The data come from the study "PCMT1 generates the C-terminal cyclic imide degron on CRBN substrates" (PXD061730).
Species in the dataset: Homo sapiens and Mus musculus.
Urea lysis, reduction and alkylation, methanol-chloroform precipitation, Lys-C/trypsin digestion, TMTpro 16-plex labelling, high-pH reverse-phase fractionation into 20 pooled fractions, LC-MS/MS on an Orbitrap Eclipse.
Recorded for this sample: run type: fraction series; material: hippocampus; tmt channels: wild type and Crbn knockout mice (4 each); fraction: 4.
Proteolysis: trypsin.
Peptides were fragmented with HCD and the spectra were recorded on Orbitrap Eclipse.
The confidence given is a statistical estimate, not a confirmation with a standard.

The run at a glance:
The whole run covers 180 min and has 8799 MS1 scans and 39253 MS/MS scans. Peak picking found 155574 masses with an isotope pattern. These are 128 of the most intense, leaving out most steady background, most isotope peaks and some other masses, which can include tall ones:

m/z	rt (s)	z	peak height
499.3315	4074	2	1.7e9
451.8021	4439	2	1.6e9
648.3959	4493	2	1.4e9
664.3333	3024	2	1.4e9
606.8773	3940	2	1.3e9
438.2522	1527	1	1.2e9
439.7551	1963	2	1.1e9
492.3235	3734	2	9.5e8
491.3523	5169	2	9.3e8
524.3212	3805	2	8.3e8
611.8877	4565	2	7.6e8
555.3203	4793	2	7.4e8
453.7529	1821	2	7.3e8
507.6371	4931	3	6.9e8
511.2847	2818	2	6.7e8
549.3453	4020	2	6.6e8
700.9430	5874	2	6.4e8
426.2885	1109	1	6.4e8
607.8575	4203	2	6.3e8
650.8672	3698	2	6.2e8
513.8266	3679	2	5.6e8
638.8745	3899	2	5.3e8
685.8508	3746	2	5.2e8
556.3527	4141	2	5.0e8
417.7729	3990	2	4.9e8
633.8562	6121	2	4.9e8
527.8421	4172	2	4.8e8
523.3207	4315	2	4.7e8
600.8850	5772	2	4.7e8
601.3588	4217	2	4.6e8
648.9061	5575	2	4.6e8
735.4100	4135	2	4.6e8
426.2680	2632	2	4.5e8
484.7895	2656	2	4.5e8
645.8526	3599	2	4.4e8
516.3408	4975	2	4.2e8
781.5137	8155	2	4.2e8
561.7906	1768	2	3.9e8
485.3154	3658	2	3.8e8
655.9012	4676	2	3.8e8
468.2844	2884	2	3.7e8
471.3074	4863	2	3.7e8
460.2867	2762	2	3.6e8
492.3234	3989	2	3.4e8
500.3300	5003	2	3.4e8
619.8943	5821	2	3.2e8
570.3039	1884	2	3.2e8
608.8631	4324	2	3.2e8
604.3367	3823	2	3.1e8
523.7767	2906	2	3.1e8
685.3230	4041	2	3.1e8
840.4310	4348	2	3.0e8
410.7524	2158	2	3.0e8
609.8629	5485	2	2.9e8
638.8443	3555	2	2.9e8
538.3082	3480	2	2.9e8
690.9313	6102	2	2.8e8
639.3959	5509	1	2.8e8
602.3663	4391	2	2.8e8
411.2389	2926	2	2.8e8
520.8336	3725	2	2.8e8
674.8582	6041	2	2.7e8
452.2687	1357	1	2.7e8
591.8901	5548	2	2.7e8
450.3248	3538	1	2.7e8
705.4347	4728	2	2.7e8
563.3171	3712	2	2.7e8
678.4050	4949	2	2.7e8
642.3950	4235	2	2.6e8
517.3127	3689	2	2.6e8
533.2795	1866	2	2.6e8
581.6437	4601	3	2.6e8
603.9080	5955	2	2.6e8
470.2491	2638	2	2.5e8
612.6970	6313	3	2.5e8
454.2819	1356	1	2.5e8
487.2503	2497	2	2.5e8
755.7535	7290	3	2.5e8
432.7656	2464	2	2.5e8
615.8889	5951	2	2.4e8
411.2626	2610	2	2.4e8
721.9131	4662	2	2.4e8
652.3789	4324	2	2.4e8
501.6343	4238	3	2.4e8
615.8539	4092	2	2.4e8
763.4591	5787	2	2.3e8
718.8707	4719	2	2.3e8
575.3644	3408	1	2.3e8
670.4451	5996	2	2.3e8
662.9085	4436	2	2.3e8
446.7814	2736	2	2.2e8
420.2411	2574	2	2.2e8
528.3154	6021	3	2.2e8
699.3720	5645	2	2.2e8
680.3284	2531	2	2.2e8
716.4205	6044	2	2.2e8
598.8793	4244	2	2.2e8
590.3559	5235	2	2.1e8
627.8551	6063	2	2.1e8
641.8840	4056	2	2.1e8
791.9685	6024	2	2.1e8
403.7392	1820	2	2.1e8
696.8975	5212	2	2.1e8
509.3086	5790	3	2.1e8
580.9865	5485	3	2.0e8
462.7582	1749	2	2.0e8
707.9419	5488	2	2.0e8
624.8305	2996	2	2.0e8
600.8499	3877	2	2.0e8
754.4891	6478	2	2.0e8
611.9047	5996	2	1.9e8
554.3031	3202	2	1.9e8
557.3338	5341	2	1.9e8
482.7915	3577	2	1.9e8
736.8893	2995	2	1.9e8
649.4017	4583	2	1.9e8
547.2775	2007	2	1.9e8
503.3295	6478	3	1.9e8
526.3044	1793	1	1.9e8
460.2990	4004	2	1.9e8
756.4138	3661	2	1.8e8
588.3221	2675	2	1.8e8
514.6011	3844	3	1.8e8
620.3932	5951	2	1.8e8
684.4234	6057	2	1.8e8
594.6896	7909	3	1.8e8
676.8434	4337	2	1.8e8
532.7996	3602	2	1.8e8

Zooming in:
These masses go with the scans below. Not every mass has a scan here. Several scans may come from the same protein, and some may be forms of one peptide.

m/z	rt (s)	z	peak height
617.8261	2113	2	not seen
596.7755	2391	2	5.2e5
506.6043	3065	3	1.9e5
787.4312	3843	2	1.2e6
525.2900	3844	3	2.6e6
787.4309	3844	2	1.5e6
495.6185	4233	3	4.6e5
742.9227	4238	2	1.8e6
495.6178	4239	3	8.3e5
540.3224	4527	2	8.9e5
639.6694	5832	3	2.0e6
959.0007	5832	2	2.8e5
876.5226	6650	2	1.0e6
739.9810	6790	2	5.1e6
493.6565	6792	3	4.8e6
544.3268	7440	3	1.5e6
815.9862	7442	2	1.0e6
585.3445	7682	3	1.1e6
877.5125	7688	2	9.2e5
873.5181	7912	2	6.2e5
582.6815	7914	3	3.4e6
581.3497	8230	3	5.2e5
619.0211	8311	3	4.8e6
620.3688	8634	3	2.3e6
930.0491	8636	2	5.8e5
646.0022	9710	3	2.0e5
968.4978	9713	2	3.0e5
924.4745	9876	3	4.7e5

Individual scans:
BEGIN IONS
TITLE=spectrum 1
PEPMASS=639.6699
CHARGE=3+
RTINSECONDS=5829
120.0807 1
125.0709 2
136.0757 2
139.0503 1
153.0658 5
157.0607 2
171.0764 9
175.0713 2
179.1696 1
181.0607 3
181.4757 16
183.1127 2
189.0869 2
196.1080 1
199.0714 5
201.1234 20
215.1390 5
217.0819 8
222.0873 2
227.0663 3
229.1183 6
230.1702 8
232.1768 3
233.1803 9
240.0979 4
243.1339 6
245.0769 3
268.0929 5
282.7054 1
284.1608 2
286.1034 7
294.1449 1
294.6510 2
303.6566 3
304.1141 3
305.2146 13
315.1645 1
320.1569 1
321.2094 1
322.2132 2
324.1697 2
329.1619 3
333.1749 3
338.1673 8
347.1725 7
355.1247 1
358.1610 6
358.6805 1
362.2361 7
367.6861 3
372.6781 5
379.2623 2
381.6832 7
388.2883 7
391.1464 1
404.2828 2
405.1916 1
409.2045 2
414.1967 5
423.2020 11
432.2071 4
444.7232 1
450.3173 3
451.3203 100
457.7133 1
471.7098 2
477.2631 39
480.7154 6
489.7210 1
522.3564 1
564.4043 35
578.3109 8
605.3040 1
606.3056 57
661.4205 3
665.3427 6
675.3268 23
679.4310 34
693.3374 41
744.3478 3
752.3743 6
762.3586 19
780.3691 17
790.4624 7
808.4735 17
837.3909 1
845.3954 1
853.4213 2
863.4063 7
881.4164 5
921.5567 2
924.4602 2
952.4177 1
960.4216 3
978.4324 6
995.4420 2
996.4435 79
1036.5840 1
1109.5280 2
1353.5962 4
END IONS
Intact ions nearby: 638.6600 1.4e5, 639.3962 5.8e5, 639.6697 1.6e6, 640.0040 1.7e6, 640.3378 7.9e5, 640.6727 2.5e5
Proposed peptide: [TMTpro]-GDESSTDLEDLK[TMTpro]
How sure: confident
From: Protein spire homolog 1 (Spire1, Q52KF3)
Assigned peaks: 451.3203 y1, 564.4043 y2, 282.7054 y2++, 679.4310 y3, 808.4735 y4, 921.5567 y5, 1036.5840 y6, 362.2361 b1, 477.2631 b2, 606.3056 b3, 693.3374 b4, 780.3691 b5, 881.4164 b6, 996.4435 b7, 1109.5280 b8, 1353.5962 b10, 661.4205 y3-H2O, 790.4624 y4-H2O, 675.3268 b4-H2O, 762.3586 b5-H2O, 863.4063 b6-H2O, 978.4324 b7-H2O, 578.3109 a3, 665.3427 a4, 752.3743 a5, 853.4213 a6, 157.0607 int SS-H2O, 171.0764 int ST-H2O, 175.0713 int SS, 189.0869 int ST, 199.0714 int ES-H2O, 201.1234 int DL-CO, 215.1390 int LE-CO, 217.0819 int ES, 227.0663 int DE-H2O, 229.1183 int DL, 243.1339 int LE, 245.0769 int DE, 286.1034 int ESS-H2O, 304.1141 int ESS, 358.1610 int DLE, 391.1464 int SSTD, 305.2146 tag ion

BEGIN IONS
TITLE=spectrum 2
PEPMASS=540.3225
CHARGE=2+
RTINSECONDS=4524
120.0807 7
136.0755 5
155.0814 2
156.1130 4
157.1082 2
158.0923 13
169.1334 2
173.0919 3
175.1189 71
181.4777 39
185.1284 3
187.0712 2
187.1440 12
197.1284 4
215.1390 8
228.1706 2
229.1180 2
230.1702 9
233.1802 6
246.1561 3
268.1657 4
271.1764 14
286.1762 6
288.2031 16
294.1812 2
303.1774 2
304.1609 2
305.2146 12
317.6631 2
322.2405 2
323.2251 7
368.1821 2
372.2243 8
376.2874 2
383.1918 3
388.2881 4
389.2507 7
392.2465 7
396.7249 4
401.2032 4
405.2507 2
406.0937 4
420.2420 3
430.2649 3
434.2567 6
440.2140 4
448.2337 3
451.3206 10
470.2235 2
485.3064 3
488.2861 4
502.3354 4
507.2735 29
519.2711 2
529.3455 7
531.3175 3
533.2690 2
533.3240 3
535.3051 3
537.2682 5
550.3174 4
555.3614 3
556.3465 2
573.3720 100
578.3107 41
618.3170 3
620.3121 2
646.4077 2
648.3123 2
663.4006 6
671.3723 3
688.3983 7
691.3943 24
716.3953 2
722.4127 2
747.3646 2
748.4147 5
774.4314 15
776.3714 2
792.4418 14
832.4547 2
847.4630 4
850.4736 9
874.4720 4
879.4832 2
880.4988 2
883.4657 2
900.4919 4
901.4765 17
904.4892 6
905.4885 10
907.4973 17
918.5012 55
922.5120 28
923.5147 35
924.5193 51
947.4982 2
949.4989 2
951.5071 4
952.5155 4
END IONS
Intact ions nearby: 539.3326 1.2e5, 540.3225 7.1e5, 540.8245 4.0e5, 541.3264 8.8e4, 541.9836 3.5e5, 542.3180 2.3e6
Proposed peptide: [TMTpro]-SDALTLR
How sure: confident
From: V-type proton ATPase subunit D (Atp6v1d, P57746)
Assigned peaks: 175.1189 y1, 288.2031 y2, 389.2507 y3, 502.3354 y4, 573.3720 y5, 688.3983 y6, 392.2465 b1, 507.2735 b2, 578.3107 b3, 691.3943 b4, 792.4418 b5, 157.1082 y1-H2O, 158.0923 y1-NH3, 271.1764 y2-NH3, 372.2243 y3-NH3, 485.3064 y4-NH3, 555.3614 y5-H2O, 556.3465 y5-NH3, 671.3723 y6-NH3, 774.4314 b5-H2O, 550.3174 a3, 663.4006 a4, 531.3175 precursor-H2O++, 185.1284 int AL, 187.0712 int DA, 187.1440 int LT-CO, 197.1284 int LT-H2O, 215.1390 int LT, 268.1657 int ALT-H2O, 286.1762 int ALT, 401.2032 int DALT, 305.2146 tag ion

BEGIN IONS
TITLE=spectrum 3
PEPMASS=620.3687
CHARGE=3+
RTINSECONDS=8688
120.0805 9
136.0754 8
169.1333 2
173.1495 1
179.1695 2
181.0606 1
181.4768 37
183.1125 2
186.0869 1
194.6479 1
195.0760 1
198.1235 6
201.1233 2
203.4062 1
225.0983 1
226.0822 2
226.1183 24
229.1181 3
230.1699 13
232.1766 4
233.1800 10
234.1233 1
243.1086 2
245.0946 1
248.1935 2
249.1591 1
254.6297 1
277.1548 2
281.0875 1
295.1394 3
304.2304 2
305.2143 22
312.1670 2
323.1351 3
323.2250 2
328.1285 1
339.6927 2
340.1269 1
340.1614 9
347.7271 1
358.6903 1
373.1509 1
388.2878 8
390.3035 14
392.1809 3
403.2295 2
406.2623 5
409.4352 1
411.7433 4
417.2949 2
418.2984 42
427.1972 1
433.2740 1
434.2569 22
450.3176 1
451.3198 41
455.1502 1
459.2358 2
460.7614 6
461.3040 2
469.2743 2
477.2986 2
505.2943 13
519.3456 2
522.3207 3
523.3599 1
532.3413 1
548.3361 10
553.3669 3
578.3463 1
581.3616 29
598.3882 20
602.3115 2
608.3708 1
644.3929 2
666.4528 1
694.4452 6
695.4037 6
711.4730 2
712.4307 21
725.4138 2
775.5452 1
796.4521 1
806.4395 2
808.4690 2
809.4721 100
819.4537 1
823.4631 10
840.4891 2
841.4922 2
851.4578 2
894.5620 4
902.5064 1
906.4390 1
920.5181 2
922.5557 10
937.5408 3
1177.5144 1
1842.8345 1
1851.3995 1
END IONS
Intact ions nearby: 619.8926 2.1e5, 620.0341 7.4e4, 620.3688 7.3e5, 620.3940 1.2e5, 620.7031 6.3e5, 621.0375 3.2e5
Proposed peptide: [TMTpro]-IYLDLPQNFK[TMTpro]
How sure: confident
From: E3 ubiquitin-protein ligase RNF14 (Rnf14, Q9JI90)
Assigned peaks: 451.3198 y1, 598.3882 y2, 712.4307 y3, 840.4891 y4, 937.5408 y5, 469.2743 y5++, 418.2984 b1, 581.3616 b2, 694.4452 b3, 809.4721 b4, 922.5557 b5, 695.4037 y3-NH3, 823.4631 y4-NH3, 920.5181 y5-NH3, 460.7614 y5-NH3++, 390.3035 a1, 553.3669 a2, 666.4528 a3, 894.5620 a5, 198.1235 int PQ-CO, 201.1233 int LD-CO, 226.1183 int PQ, 229.1181 int LD, 243.1086 int QN, 249.1591 int YL-CO, 277.1548 int YL, 340.1614 int PQN, 392.1809 int YLD, 120.0805 imm. F, 136.0754 imm. Y, 305.2143 tag ion

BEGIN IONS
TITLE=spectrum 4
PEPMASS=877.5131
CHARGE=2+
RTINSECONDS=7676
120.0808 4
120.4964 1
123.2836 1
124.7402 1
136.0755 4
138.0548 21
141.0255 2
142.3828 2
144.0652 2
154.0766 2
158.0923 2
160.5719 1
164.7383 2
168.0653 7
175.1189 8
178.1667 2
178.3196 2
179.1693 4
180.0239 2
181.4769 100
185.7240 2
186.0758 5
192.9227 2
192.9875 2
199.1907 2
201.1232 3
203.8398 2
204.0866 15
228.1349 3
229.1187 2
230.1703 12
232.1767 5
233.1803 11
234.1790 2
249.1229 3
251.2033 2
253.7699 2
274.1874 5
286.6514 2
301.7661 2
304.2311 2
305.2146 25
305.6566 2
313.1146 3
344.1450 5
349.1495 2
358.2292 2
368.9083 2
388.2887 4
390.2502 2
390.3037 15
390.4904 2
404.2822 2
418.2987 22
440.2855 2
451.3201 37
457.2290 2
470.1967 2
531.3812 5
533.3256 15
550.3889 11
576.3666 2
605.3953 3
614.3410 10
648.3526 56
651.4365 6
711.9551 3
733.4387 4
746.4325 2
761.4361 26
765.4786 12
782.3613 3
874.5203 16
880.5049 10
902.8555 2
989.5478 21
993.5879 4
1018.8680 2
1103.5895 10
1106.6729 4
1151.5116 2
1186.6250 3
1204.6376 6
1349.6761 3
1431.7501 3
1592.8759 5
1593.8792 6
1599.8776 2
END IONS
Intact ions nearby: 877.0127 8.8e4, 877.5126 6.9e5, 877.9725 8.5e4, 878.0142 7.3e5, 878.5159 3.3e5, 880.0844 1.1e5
Proposed peptide: [TMTpro]-IDDLIDNTVK[TMTpro]
How sure: confident
From: Calcium-dependent secretion activator 2 (Cadps2, Q8BYR5)
Assigned peaks: 451.3201 y1, 550.3889 y2, 651.4365 y3, 765.4786 y4, 880.5049 y5, 993.5879 y6, 1106.6729 y7, 418.2987 b1, 533.3256 b2, 648.3526 b3, 761.4361 b4, 874.5203 b5, 989.5478 b6, 1103.5895 b7, 1204.6376 b8, 1186.6250 b8-H2O, 390.3037 a1, 733.4387 a4, 201.1232 int TV, 229.1187 int DL, 344.1450 int DDL, 457.2290 int DDLI, 305.2146 tag ion

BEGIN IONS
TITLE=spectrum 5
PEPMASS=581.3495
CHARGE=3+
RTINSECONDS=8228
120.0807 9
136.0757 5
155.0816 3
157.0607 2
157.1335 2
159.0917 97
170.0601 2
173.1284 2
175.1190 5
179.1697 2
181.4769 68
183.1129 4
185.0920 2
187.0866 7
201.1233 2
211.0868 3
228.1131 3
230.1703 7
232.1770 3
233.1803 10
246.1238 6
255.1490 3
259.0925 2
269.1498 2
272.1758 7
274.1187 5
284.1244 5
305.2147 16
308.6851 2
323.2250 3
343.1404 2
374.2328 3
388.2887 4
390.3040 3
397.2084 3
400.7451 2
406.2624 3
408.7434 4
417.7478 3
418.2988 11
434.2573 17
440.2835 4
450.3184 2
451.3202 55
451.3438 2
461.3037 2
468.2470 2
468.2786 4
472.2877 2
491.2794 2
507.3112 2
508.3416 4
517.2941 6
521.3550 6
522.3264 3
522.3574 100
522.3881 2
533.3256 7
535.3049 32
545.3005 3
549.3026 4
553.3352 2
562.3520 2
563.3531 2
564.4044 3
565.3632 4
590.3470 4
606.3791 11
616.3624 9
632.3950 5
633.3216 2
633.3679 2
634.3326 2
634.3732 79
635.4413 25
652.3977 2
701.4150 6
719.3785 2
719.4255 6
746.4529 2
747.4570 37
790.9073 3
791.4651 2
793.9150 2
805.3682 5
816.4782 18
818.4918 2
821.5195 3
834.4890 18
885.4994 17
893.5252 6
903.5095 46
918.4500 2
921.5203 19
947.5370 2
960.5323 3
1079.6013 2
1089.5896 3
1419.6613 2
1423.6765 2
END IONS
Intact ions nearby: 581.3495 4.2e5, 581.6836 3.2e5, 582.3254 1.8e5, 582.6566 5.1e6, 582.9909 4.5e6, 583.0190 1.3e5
Proposed peptide: [TMTpro]-ETVLSSWIAK[TMTpro]
How sure: confident
From: Calcium-dependent secretion activator 2 (Cadps2, Q8BYR5)
Assigned peaks: 451.3202 y1, 522.3574 y2, 635.4413 y3, 821.5195 y4, 434.2573 b1, 535.3049 b2, 634.3732 b3, 747.4570 b4, 834.4890 b5, 921.5203 b6, 517.2941 b2-H2O, 616.3624 b3-H2O, 816.4782 b5-H2O, 903.5095 b6-H2O, 1089.5896 b7-H2O, 406.2624 a1, 507.3112 a2, 606.3791 a3, 893.5252 a6, 173.1284 int TV-CO, 183.1129 int TV-H2O, 201.1233 int TV, 246.1238 int SW-CO, 274.1187 int SW, 159.0917 imm. W, 305.2147 tag ion

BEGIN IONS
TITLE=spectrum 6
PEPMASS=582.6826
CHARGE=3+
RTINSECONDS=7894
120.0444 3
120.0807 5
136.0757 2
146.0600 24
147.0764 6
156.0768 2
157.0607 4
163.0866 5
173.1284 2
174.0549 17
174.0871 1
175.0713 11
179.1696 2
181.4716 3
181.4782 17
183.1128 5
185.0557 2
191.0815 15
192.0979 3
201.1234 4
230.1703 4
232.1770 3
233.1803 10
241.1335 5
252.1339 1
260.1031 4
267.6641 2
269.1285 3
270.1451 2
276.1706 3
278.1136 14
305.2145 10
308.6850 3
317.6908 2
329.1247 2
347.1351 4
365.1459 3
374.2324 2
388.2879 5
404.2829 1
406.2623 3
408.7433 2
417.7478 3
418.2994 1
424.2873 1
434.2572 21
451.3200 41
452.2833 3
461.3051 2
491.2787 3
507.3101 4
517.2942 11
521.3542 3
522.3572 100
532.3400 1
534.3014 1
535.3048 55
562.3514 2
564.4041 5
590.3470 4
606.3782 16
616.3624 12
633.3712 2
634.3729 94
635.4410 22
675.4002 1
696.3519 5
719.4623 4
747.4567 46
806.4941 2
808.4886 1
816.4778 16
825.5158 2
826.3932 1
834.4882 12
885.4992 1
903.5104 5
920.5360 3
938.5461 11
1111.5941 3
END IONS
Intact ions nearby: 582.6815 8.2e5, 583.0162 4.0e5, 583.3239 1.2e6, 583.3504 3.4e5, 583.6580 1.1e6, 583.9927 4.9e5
Against scan 5, this peptide measures about 4.00 Da heavier. Shared peaks include scan 5's b1, b2, b3, b4, b5, y1, y2 and y3. Moved by the same mass: that scan's y4 to 825.5158.
Proposed peptide: [TMTpro]-ETVLSSW[Trp->Kynurenin]IAK[TMTpro]
How sure: probable
From: Calcium-dependent secretion activator 2 (Cadps2, Q8BYR5)
Assigned peaks: 451.3200 y1, 522.3572 y2, 635.4410 y3, 825.5158 y4, 434.2572 b1, 535.3048 b2, 634.3729 b3, 747.4567 b4, 834.4882 b5, 1111.5941 b7, 808.4886 y4-NH3, 517.2942 b2-H2O, 616.3624 b3-H2O, 816.4778 b5-H2O, 903.5104 b6-H2O, 406.2623 a1, 507.3101 a2, 719.4623 a4, 806.4941 a5, 147.0764 int SS-CO, 157.0607 int SS-H2O, 173.1284 int TV-CO, 175.0713 int SS, 183.1128 int TV-H2O, 201.1234 int TV, 260.1031 int SW[Trp->Kynurenin]-H2O, 278.1136 int SW[Trp->Kynurenin], 347.1351 int SSW[Trp->Kynurenin]-H2O, 365.1459 int SSW[Trp->Kynurenin], 305.2145 tag ion

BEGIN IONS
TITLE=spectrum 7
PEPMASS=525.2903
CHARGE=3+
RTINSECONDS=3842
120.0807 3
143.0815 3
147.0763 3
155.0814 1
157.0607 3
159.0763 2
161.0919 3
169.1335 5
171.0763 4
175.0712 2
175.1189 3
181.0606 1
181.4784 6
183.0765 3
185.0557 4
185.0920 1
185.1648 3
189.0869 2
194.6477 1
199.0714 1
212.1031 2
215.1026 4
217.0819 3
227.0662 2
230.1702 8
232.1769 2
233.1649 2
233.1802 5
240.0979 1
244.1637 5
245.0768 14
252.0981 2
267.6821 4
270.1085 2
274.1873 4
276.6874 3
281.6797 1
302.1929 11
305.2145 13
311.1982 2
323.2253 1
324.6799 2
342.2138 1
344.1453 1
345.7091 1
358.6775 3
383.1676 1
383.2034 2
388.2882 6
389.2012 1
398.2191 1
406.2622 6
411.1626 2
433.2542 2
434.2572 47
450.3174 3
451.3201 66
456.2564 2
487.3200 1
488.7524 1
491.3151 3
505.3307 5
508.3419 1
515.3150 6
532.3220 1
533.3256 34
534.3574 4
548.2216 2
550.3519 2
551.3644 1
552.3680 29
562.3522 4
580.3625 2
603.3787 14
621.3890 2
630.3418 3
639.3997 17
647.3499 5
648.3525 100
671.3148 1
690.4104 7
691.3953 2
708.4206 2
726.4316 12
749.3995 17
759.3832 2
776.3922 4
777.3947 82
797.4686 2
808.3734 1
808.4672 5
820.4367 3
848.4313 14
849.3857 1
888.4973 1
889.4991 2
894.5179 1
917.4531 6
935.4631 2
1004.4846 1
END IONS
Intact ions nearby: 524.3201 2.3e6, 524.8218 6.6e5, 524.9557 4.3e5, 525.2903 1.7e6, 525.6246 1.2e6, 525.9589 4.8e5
Proposed peptide: [TMTpro]-EVDEASSTK[TMTpro]
How sure: confident
From: Protein PRRC2C (Prrc2c, Q3TLH4)
Assigned peaks: 451.3201 y1, 552.3680 y2, 276.6874 y2++, 639.3997 y3, 726.4316 y4, 797.4686 y5, 434.2572 b1, 533.3256 b2, 648.3525 b3, 777.3947 b4, 848.4313 b5, 935.4631 b6, 534.3574 y2-H2O, 267.6821 y2-H2O++, 621.3890 y3-H2O, 311.1982 y3-H2O++, 708.4206 y4-H2O, 515.3150 b2-H2O, 630.3418 b3-H2O, 759.3832 b4-H2O, 917.4531 b6-H2O, 1004.4846 b7-H2O, 406.2622 a1, 505.3307 a2, 749.3995 a4, 820.4367 a5, 147.0763 int SS-CO, 157.0607 int SS-H2O, 159.0763 int AS, 161.0919 int ST-CO, 171.0763 int ST-H2O, 175.0712 int SS, 189.0869 int ST, 215.1026 int VD, 217.0819 int DE-CO, 227.0662 int DE-H2O, 245.0768 int DE, 344.1453 int VDE, 305.2145 tag ion

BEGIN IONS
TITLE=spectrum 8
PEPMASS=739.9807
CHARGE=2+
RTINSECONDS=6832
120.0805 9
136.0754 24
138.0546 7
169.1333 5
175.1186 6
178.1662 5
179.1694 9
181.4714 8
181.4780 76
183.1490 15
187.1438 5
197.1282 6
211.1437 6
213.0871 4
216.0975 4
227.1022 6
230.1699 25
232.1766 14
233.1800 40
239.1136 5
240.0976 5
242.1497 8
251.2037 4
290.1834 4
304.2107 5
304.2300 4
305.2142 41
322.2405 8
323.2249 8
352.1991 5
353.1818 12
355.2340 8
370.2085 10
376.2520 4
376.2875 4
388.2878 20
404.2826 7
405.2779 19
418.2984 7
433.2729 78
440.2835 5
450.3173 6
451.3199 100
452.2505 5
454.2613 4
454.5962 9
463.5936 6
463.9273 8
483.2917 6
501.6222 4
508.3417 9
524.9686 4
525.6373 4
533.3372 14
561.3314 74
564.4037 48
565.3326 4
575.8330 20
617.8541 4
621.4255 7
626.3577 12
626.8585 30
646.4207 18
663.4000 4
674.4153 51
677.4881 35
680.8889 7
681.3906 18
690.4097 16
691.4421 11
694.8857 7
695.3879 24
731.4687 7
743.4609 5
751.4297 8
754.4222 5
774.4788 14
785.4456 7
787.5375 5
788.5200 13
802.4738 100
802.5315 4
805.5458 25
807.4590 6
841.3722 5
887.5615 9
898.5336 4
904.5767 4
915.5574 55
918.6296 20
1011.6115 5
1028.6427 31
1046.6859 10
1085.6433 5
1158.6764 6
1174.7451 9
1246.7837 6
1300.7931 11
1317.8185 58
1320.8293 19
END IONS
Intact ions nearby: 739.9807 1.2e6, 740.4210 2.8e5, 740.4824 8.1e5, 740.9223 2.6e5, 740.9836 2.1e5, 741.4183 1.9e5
Proposed peptide: [TMTpro]-QQLQLLK[TMTpro]
How sure: confident
From: Calcium-dependent secretion activator 2 (Cadps2, Q8BYR5)
Assigned peaks: 451.3199 y1, 564.4037 y2, 677.4881 y3, 805.5458 y4, 918.6296 y5, 1046.6859 y6, 433.2729 b1, 561.3314 b2, 674.4153 b3, 802.4738 b4, 915.5574 b5, 1028.6427 b6, 787.5375 y4-H2O, 788.5200 y4-NH3, 785.4456 b4-NH3, 898.5336 b5-NH3, 1011.6115 b6-NH3, 405.2779 a1, 533.3372 a2, 646.4207 a3, 774.4788 a4, 887.5615 a5, 731.4687 precursor-NH3++, 242.1497 int QL, 355.2340 int LQL, 370.2085 int QLQ, 483.2917 int QLQL, 305.2142 tag ion

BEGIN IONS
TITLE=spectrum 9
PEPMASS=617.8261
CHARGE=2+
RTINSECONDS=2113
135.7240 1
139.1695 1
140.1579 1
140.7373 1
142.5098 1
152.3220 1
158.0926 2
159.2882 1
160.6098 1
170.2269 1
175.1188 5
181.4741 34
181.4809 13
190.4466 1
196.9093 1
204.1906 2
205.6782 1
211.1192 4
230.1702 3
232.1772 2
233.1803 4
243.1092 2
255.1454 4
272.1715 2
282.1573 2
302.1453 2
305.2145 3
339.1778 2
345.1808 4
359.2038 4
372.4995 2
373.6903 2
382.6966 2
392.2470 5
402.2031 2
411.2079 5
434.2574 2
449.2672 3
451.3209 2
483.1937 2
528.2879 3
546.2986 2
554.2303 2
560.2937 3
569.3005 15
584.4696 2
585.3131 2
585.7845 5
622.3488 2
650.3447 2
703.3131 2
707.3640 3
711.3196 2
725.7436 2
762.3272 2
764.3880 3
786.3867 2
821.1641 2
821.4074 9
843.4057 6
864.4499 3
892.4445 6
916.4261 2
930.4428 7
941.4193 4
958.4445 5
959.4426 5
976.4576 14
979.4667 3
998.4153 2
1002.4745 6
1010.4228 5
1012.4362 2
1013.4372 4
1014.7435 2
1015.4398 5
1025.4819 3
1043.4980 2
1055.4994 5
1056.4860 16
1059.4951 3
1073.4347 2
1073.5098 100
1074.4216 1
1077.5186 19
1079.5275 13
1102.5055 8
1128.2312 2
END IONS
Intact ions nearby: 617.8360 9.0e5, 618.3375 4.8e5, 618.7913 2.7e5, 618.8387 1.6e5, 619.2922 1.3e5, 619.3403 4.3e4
Proposed peptide: [TMTpro]-SGGGSGGGAARP
How sure: probable
From: Calcium-dependent secretion activator 2 (Cadps2, Q8BYR5)
Assigned peaks: 272.1715 y2, 528.2879 y6, 585.3131 y7, 786.3867 y10, 843.4057 y11, 392.2470 b1, 449.2672 b2, 650.3447 b5, 707.3640 b6, 764.3880 b7, 821.4074 b8, 892.4445 b9, 560.2937 b11++, 255.1454 y2-NH3, 622.3488 a5, 864.4499 a9, 305.2145 tag ion

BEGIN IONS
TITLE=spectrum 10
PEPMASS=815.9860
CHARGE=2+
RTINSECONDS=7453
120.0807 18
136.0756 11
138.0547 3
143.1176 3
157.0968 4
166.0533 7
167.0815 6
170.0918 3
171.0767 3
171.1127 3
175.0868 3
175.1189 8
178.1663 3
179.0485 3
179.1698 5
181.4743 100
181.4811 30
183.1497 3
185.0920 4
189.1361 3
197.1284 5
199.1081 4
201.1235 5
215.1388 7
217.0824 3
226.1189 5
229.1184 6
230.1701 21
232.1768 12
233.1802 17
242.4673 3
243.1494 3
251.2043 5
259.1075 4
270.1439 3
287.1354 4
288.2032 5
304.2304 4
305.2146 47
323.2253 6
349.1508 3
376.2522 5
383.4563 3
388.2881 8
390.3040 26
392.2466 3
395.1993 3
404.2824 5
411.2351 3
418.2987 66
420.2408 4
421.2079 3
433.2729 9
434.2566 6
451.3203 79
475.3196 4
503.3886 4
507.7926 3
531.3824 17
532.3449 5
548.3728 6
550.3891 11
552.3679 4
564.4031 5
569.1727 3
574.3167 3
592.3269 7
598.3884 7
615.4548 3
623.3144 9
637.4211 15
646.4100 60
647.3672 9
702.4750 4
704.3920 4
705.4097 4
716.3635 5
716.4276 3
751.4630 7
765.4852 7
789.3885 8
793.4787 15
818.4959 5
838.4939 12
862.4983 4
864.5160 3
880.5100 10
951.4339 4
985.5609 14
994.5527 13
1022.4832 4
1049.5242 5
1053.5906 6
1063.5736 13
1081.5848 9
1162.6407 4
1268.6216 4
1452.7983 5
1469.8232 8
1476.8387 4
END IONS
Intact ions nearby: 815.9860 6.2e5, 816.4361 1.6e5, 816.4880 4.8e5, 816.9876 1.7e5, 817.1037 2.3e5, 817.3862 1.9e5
Proposed peptide: [TMTpro]-LIDFSNSVK[TMTpro]
How sure: confident
From: Plastin-3 (Pls3, B1AX58)
Assigned peaks: 451.3203 y1, 550.3891 y2, 637.4211 y3, 751.4630 y4, 838.4939 y5, 985.5609 y6, 418.2987 b1, 531.3824 b2, 646.4100 b3, 793.4787 b4, 880.5100 b5, 994.5527 b6, 1081.5848 b7, 411.2351 y5-NH3++, 862.4983 b5-H2O, 1063.5736 b7-H2O, 1162.6407 b8-H2O, 390.3040 a1, 503.3886 a2, 765.4852 a4, 1053.5906 a7, 201.1235 int ID-CO, 229.1184 int ID, 349.1508 int FSN, 120.0807 imm. F, 305.2146 tag ion

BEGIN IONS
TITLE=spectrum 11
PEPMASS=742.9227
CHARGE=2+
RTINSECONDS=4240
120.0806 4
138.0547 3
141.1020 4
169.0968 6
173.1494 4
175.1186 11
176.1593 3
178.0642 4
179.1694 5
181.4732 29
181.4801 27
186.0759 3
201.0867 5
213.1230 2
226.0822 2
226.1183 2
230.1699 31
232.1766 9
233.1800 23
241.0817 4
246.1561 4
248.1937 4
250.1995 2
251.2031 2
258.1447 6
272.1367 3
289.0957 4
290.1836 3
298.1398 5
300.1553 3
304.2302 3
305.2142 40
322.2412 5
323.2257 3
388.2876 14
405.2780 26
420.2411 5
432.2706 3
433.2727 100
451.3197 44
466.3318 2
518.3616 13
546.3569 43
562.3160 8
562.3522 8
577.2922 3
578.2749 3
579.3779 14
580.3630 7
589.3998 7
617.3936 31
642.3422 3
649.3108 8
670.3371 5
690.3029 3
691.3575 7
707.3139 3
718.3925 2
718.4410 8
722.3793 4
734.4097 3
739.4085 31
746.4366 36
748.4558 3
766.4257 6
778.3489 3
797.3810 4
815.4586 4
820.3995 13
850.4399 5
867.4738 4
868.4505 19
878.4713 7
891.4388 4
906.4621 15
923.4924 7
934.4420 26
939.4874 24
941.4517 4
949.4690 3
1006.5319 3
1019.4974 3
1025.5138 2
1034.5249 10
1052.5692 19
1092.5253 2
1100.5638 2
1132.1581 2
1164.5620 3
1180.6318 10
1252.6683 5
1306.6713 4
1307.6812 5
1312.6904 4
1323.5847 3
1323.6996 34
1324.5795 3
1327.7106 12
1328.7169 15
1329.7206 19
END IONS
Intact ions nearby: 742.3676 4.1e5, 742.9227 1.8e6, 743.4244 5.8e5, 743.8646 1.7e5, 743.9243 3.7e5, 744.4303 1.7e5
Proposed peptide: [TMTpro]-QLAEC[Carbamidomethyl]QK[TMTpro]
How sure: confident
From: Trafficking protein particle complex subunit 10 (Trappc10, Q3TLI0)
Assigned peaks: 451.3197 y1, 579.3779 y2, 739.4085 y3, 868.4505 y4, 939.4874 y5, 1052.5692 y6, 433.2727 b1, 546.3569 b2, 617.3936 b3, 746.4366 b4, 906.4621 b5, 1034.5249 b6, 562.3522 y2-NH3, 722.3793 y3-NH3, 850.4399 y4-H2O, 405.2780 a1, 518.3616 a2, 589.3998 a3, 718.4410 a4, 878.4713 a5, 1006.5319 a6, 734.4097 precursor-NH3++, 201.0867 int AE, 289.0957 int C[Carbamidomethyl]Q, 305.2142 tag ion

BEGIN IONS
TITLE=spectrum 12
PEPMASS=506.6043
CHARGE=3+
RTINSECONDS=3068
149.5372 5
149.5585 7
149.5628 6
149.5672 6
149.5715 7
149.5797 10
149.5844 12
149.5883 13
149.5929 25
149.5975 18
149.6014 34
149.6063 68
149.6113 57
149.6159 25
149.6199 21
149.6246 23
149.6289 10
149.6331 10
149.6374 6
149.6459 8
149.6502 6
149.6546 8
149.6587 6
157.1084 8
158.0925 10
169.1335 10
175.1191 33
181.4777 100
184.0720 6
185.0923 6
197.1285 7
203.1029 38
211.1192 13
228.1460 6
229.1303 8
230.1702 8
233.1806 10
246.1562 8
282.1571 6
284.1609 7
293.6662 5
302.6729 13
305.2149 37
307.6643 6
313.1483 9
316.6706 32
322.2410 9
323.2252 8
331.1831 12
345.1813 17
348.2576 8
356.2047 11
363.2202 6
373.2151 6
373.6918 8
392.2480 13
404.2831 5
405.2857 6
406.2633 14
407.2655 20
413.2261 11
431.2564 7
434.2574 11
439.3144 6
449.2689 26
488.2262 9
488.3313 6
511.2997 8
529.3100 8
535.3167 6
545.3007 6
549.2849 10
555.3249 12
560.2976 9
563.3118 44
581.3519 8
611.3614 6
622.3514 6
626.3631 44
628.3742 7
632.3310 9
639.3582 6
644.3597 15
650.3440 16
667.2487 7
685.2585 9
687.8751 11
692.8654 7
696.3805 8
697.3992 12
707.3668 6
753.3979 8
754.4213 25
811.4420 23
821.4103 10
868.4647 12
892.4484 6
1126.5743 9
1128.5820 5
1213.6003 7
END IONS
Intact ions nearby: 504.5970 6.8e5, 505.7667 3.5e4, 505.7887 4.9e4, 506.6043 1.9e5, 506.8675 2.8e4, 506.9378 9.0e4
Relative to scan 9, the neutral mass is about 283.15 Da heavier. Shared peaks include that scan's b1, b2, b5, b6, b8, b9 and b11++. Moved by the same mass: that scan's y2 to 555.3249 (y5 here), y6 to 811.4420 (y9 here), y7 to 868.4647 (y10 here), y11 to 1126.5743 (y14 here).
Proposed peptide: [TMTpro]-SGGGSGGGAARPVSP
How sure: confident
From: Calcium-dependent secretion activator 2 (Cadps2, Q8BYR5)
Assigned peaks: 203.1029 y2, 555.3249 y5, 626.3631 y6, 697.3992 y7, 754.4213 y8, 811.4420 y9, 868.4647 y10, 1126.5743 y14, 392.2480 b1, 449.2689 b2, 563.3118 b4, 650.3440 b5, 707.3668 b6, 821.4103 b8, 892.4484 b9, 560.2976 b11++, 185.0923 y2-H2O, 284.1609 y3-H2O, 431.2564 b2-H2O, 545.3007 b4-H2O, 632.3310 b5-H2O, 692.8654 b14-H2O++, 535.3167 a4, 622.3514 a5, 356.2047 int GAAR, 305.2149 tag ion

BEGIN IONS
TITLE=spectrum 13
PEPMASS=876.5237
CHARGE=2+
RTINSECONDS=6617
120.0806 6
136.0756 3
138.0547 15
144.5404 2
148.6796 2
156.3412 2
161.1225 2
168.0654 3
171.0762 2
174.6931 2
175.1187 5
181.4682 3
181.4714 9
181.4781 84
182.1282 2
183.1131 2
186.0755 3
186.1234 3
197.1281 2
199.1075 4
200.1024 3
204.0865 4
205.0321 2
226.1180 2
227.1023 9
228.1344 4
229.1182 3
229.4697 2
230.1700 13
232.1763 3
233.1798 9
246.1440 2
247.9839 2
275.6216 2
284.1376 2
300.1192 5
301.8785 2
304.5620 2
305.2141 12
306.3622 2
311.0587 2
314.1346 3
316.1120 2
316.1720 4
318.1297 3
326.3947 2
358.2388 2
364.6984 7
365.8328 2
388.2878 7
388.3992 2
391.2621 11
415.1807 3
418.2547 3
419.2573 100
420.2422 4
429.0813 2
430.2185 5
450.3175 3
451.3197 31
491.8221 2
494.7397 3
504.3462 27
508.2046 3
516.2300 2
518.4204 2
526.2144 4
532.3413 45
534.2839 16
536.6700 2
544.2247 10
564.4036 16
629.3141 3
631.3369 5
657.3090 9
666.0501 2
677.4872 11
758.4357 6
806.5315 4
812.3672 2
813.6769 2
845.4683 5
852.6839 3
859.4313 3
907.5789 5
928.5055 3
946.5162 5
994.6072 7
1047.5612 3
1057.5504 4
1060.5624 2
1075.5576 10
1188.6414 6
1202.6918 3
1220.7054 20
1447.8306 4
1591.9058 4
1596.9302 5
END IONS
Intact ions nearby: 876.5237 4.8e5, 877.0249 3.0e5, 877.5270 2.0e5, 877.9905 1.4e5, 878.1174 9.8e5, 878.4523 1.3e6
Proposed peptide: [TMTpro]-NIPESTEILK[TMTpro]
How sure: confident
From: Proteasome assembly chaperone 1 (Psmg1, Q9JK23)
Assigned peaks: 451.3197 y1, 564.4036 y2, 677.4872 y3, 806.5315 y4, 907.5789 y5, 994.6072 y6, 1220.7054 y8, 419.2573 b1, 532.3413 b2, 758.4357 b4, 845.4683 b5, 946.5162 b6, 1075.5576 b7, 1188.6414 b8, 1202.6918 y8-H2O, 928.5055 b6-H2O, 1057.5504 b7-H2O, 391.2621 a1, 504.3462 a2, 1047.5612 a7, 199.1075 int PE-CO, 227.1023 int PE, 300.1192 int EST-H2O, 314.1346 int PES, 318.1297 int EST, 415.1807 int PEST, 544.2247 int PESTE, 657.3090 int PESTEI, 305.2141 tag ion

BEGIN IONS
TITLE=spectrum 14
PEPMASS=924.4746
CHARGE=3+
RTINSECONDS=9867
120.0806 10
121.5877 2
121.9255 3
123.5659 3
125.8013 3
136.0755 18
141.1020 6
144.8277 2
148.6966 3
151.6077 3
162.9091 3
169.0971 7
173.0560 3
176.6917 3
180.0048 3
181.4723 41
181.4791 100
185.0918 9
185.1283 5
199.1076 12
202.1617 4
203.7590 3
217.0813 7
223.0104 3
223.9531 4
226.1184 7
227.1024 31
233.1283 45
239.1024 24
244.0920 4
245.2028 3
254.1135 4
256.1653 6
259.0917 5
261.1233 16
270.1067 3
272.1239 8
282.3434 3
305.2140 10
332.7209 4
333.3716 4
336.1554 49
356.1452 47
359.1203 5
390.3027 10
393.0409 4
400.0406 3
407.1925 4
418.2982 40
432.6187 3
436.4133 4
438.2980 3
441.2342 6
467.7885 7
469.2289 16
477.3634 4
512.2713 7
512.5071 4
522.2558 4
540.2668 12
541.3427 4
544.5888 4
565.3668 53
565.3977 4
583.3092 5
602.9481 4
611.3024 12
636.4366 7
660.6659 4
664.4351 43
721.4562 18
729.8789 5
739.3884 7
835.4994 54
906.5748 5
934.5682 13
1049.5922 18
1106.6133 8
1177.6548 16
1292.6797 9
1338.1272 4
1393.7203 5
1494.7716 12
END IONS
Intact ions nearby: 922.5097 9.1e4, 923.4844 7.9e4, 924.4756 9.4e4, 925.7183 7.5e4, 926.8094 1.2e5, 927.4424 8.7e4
Proposed peptide: [TMTpro]-IFVGNVDGADTTPEELAALFAPYG
How sure: confident
From: RNA-binding protein 14 (Rbm14, Q8C2Q3)
Assigned peaks: 239.1024 y2, 336.1554 y3, 407.1925 y4, 418.2982 b1, 565.3668 b2, 664.4351 b3, 721.4562 b4, 835.4994 b5, 934.5682 b6, 1049.5922 b7, 1106.6133 b8, 1177.6548 b9, 1292.6797 b10, 1393.7203 b11, 1494.7716 b12, 390.3027 a1, 636.4366 a3, 906.5748 a6, 141.1020 int AP-CO, 169.0971 int AP, 173.0560 int DG, 185.1283 int LA, 199.1076 int TP, 217.0813 int DT, 227.1024 int PE, 233.1283 int PY-CO, 244.0920 int DGA, 256.1653 int LAA, 259.0917 int EE, 261.1233 int PY, 272.1239 int VDG, 356.1452 int PEE, 359.1203 int DGAD, 469.2289 int PEEL, 540.2668 int PEELA, 611.3024 int PEELAA, 120.0806 imm. F, 136.0755 imm. Y, 305.2140 tag ion

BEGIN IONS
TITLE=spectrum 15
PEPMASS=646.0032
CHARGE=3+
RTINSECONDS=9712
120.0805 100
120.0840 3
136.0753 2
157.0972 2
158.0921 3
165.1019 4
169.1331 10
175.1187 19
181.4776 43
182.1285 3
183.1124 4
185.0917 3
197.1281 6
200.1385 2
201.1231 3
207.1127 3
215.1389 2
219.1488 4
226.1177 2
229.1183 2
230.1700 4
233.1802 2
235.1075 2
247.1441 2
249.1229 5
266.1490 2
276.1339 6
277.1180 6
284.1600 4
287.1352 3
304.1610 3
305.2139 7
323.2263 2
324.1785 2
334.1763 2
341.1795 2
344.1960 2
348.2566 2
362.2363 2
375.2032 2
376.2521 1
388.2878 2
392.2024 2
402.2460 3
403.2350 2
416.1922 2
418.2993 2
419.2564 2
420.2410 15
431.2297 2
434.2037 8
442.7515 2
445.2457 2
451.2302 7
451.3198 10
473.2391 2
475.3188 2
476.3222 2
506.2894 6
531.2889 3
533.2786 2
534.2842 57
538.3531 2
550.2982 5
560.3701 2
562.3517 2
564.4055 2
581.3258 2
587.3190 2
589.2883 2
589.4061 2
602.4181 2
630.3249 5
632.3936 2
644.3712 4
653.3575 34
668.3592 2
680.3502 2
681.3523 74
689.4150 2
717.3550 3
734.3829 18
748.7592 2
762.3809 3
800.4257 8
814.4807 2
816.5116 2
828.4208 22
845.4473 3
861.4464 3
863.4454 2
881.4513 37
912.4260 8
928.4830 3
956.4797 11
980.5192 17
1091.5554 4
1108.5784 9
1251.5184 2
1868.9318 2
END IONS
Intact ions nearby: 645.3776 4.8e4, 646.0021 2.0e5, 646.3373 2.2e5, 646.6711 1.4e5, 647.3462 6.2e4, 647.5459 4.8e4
Proposed peptide: [TMTpro]-DNFFQVFSPVFER
How sure: confident
From: DnaJ homolog subfamily C member 2 (Dnajc2, P54103)
Assigned peaks: 175.1187 y1, 304.1610 y2, 451.2302 y3, 226.1177 y3++, 550.2982 y4, 324.1785 y5++, 734.3829 y6, 881.4513 y7, 980.5192 y8, 1108.5784 y9, 420.2410 b1, 534.2842 b2, 681.3523 b3, 828.4208 b4, 956.4797 b5, 158.0921 y1-NH3, 287.1352 y2-NH3, 434.2037 y3-NH3, 630.3249 y5-NH3, 717.3550 y6-NH3, 863.4454 y7-H2O, 1091.5554 y9-NH3, 506.2894 a2, 653.3575 a3, 800.4257 a4, 928.4830 a5, 157.0972 int SP-CO, 169.1331 int PV-CO, 185.0917 int SP, 197.1281 int PV, 207.1127 int FS-CO, 219.1488 int VF-CO, 235.1075 int FS, 247.1441 int VF, 249.1229 int FE-CO, 266.1490 int SPV-H2O, 276.1339 int FQ, 277.1180 int FE, 284.1600 int SPV, 334.1763 int VFS, 344.1960 int PVF, 375.2032 int FQV, 431.2297 int VFSP, 473.2391 int PVFE, 120.0805 imm. F, 305.2139 tag ion

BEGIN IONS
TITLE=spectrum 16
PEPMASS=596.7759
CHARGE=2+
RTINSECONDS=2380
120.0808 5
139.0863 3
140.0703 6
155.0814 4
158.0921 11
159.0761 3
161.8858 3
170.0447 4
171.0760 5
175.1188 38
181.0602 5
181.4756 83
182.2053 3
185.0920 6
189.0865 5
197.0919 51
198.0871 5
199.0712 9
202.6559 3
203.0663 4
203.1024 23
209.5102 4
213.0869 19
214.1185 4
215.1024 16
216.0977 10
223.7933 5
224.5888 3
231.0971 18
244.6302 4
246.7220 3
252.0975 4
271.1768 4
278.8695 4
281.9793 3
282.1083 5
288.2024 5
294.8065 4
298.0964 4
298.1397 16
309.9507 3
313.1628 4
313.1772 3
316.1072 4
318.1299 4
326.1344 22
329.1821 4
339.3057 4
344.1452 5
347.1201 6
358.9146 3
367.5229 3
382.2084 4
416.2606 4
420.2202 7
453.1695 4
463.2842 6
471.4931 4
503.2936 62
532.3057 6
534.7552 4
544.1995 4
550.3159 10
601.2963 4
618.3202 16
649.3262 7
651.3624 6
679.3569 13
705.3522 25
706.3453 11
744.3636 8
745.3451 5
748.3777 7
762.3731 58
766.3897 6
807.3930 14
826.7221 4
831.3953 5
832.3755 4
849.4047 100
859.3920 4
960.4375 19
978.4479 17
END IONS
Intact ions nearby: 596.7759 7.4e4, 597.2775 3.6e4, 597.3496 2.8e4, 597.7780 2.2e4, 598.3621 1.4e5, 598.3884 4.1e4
Proposed peptide: [Acetyl]-ATESGSDSQLR
How sure: confident
From: Peptidylprolyl isomerase domain and WD repeat-containing protein 1 (Ppwd1, Q8CEC6)
Assigned peaks: 175.1188 y1, 288.2024 y2, 416.2606 y3, 503.2936 y4, 618.3202 y5, 705.3522 y6, 762.3731 y7, 849.4047 y8, 978.4479 y9, 215.1024 b2, 344.1452 b3, 158.0921 y1-NH3, 271.1768 y2-NH3, 601.2963 y5-NH3, 744.3636 y7-H2O, 745.3451 y7-NH3, 831.3953 y8-H2O, 832.3755 y8-NH3, 960.4375 y9-H2O, 197.0919 b2-H2O, 326.1344 b3-H2O, 198.0871 int SQ-H2O, 203.0663 int SD, 203.1024 int TE-CO, 213.0869 int TE-H2O, 216.0977 int SQ, 231.0971 int TE, 318.1299 int TES, 329.1821 int SQL, 347.1201 int SGSD

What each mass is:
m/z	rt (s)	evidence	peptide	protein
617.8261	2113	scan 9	[TMTpro]-SGGGSGGGAARP	Cadps2
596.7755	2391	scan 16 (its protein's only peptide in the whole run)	[Acetyl]-ATESGSDSQLR	Ppwd1 (rests on one peptide)
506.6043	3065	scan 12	[TMTpro]-SGGGSGGGAARPVSP	Cadps2
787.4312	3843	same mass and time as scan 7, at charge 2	[TMTpro]-EVDEASSTK[TMTpro]	Prrc2c
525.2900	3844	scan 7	[TMTpro]-EVDEASSTK[TMTpro]	Prrc2c
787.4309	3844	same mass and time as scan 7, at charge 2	[TMTpro]-EVDEASSTK[TMTpro]	Prrc2c
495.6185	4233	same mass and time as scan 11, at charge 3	[TMTpro]-QLAEC[Carbamidomethyl]QK[TMTpro]	Trappc10
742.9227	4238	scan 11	[TMTpro]-QLAEC[Carbamidomethyl]QK[TMTpro]	Trappc10
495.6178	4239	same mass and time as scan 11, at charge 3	[TMTpro]-QLAEC[Carbamidomethyl]QK[TMTpro]	Trappc10
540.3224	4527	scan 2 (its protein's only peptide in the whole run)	[TMTpro]-SDALTLR	Atp6v1d (rests on one peptide)
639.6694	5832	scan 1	[TMTpro]-GDESSTDLEDLK[TMTpro]	Spire1
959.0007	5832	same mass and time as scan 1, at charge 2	[TMTpro]-GDESSTDLEDLK[TMTpro]	Spire1
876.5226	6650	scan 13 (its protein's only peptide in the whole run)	[TMTpro]-NIPESTEILK[TMTpro]	Psmg1 (rests on one peptide)
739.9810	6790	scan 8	[TMTpro]-QQLQLLK[TMTpro]	Cadps2
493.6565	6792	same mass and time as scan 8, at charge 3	[TMTpro]-QQLQLLK[TMTpro]	Cadps2
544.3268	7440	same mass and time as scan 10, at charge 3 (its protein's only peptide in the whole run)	[TMTpro]-LIDFSNSVK[TMTpro]	Pls3 (rests on one peptide)
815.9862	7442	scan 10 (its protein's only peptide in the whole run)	[TMTpro]-LIDFSNSVK[TMTpro]	Pls3 (rests on one peptide)
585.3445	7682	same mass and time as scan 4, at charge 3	[TMTpro]-IDDLIDNTVK[TMTpro]	Cadps2
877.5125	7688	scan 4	[TMTpro]-IDDLIDNTVK[TMTpro]	Cadps2
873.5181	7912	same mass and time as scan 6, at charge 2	[TMTpro]-ETVLSSW[Trp->Kynurenin]IAK[TMTpro]	Cadps2
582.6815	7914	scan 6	[TMTpro]-ETVLSSW[Trp->Kynurenin]IAK[TMTpro]	Cadps2
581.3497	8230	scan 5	[TMTpro]-ETVLSSWIAK[TMTpro]	Cadps2
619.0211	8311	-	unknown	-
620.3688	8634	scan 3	[TMTpro]-IYLDLPQNFK[TMTpro]	Rnf14
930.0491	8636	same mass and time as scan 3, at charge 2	[TMTpro]-IYLDLPQNFK[TMTpro]	Rnf14
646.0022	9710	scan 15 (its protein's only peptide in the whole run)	[TMTpro]-DNFFQVFSPVFER	Dnajc2 (rests on one peptide)
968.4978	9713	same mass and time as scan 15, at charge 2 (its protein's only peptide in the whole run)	[TMTpro]-DNFFQVFSPVFER	Dnajc2 (rests on one peptide)
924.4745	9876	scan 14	[TMTpro]-IFVGNVDGADTTPEELAALFAPYG	Rbm14

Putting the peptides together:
- Scans 4, 5, 6, 8, 9 and 12: 5 peptides of Calcium-dependent secretion activator 2 (Cadps2, Q8BYR5). These scans cover residues 48-62, 120-126, 200-209 and 1112-1121 of its 1297 residues.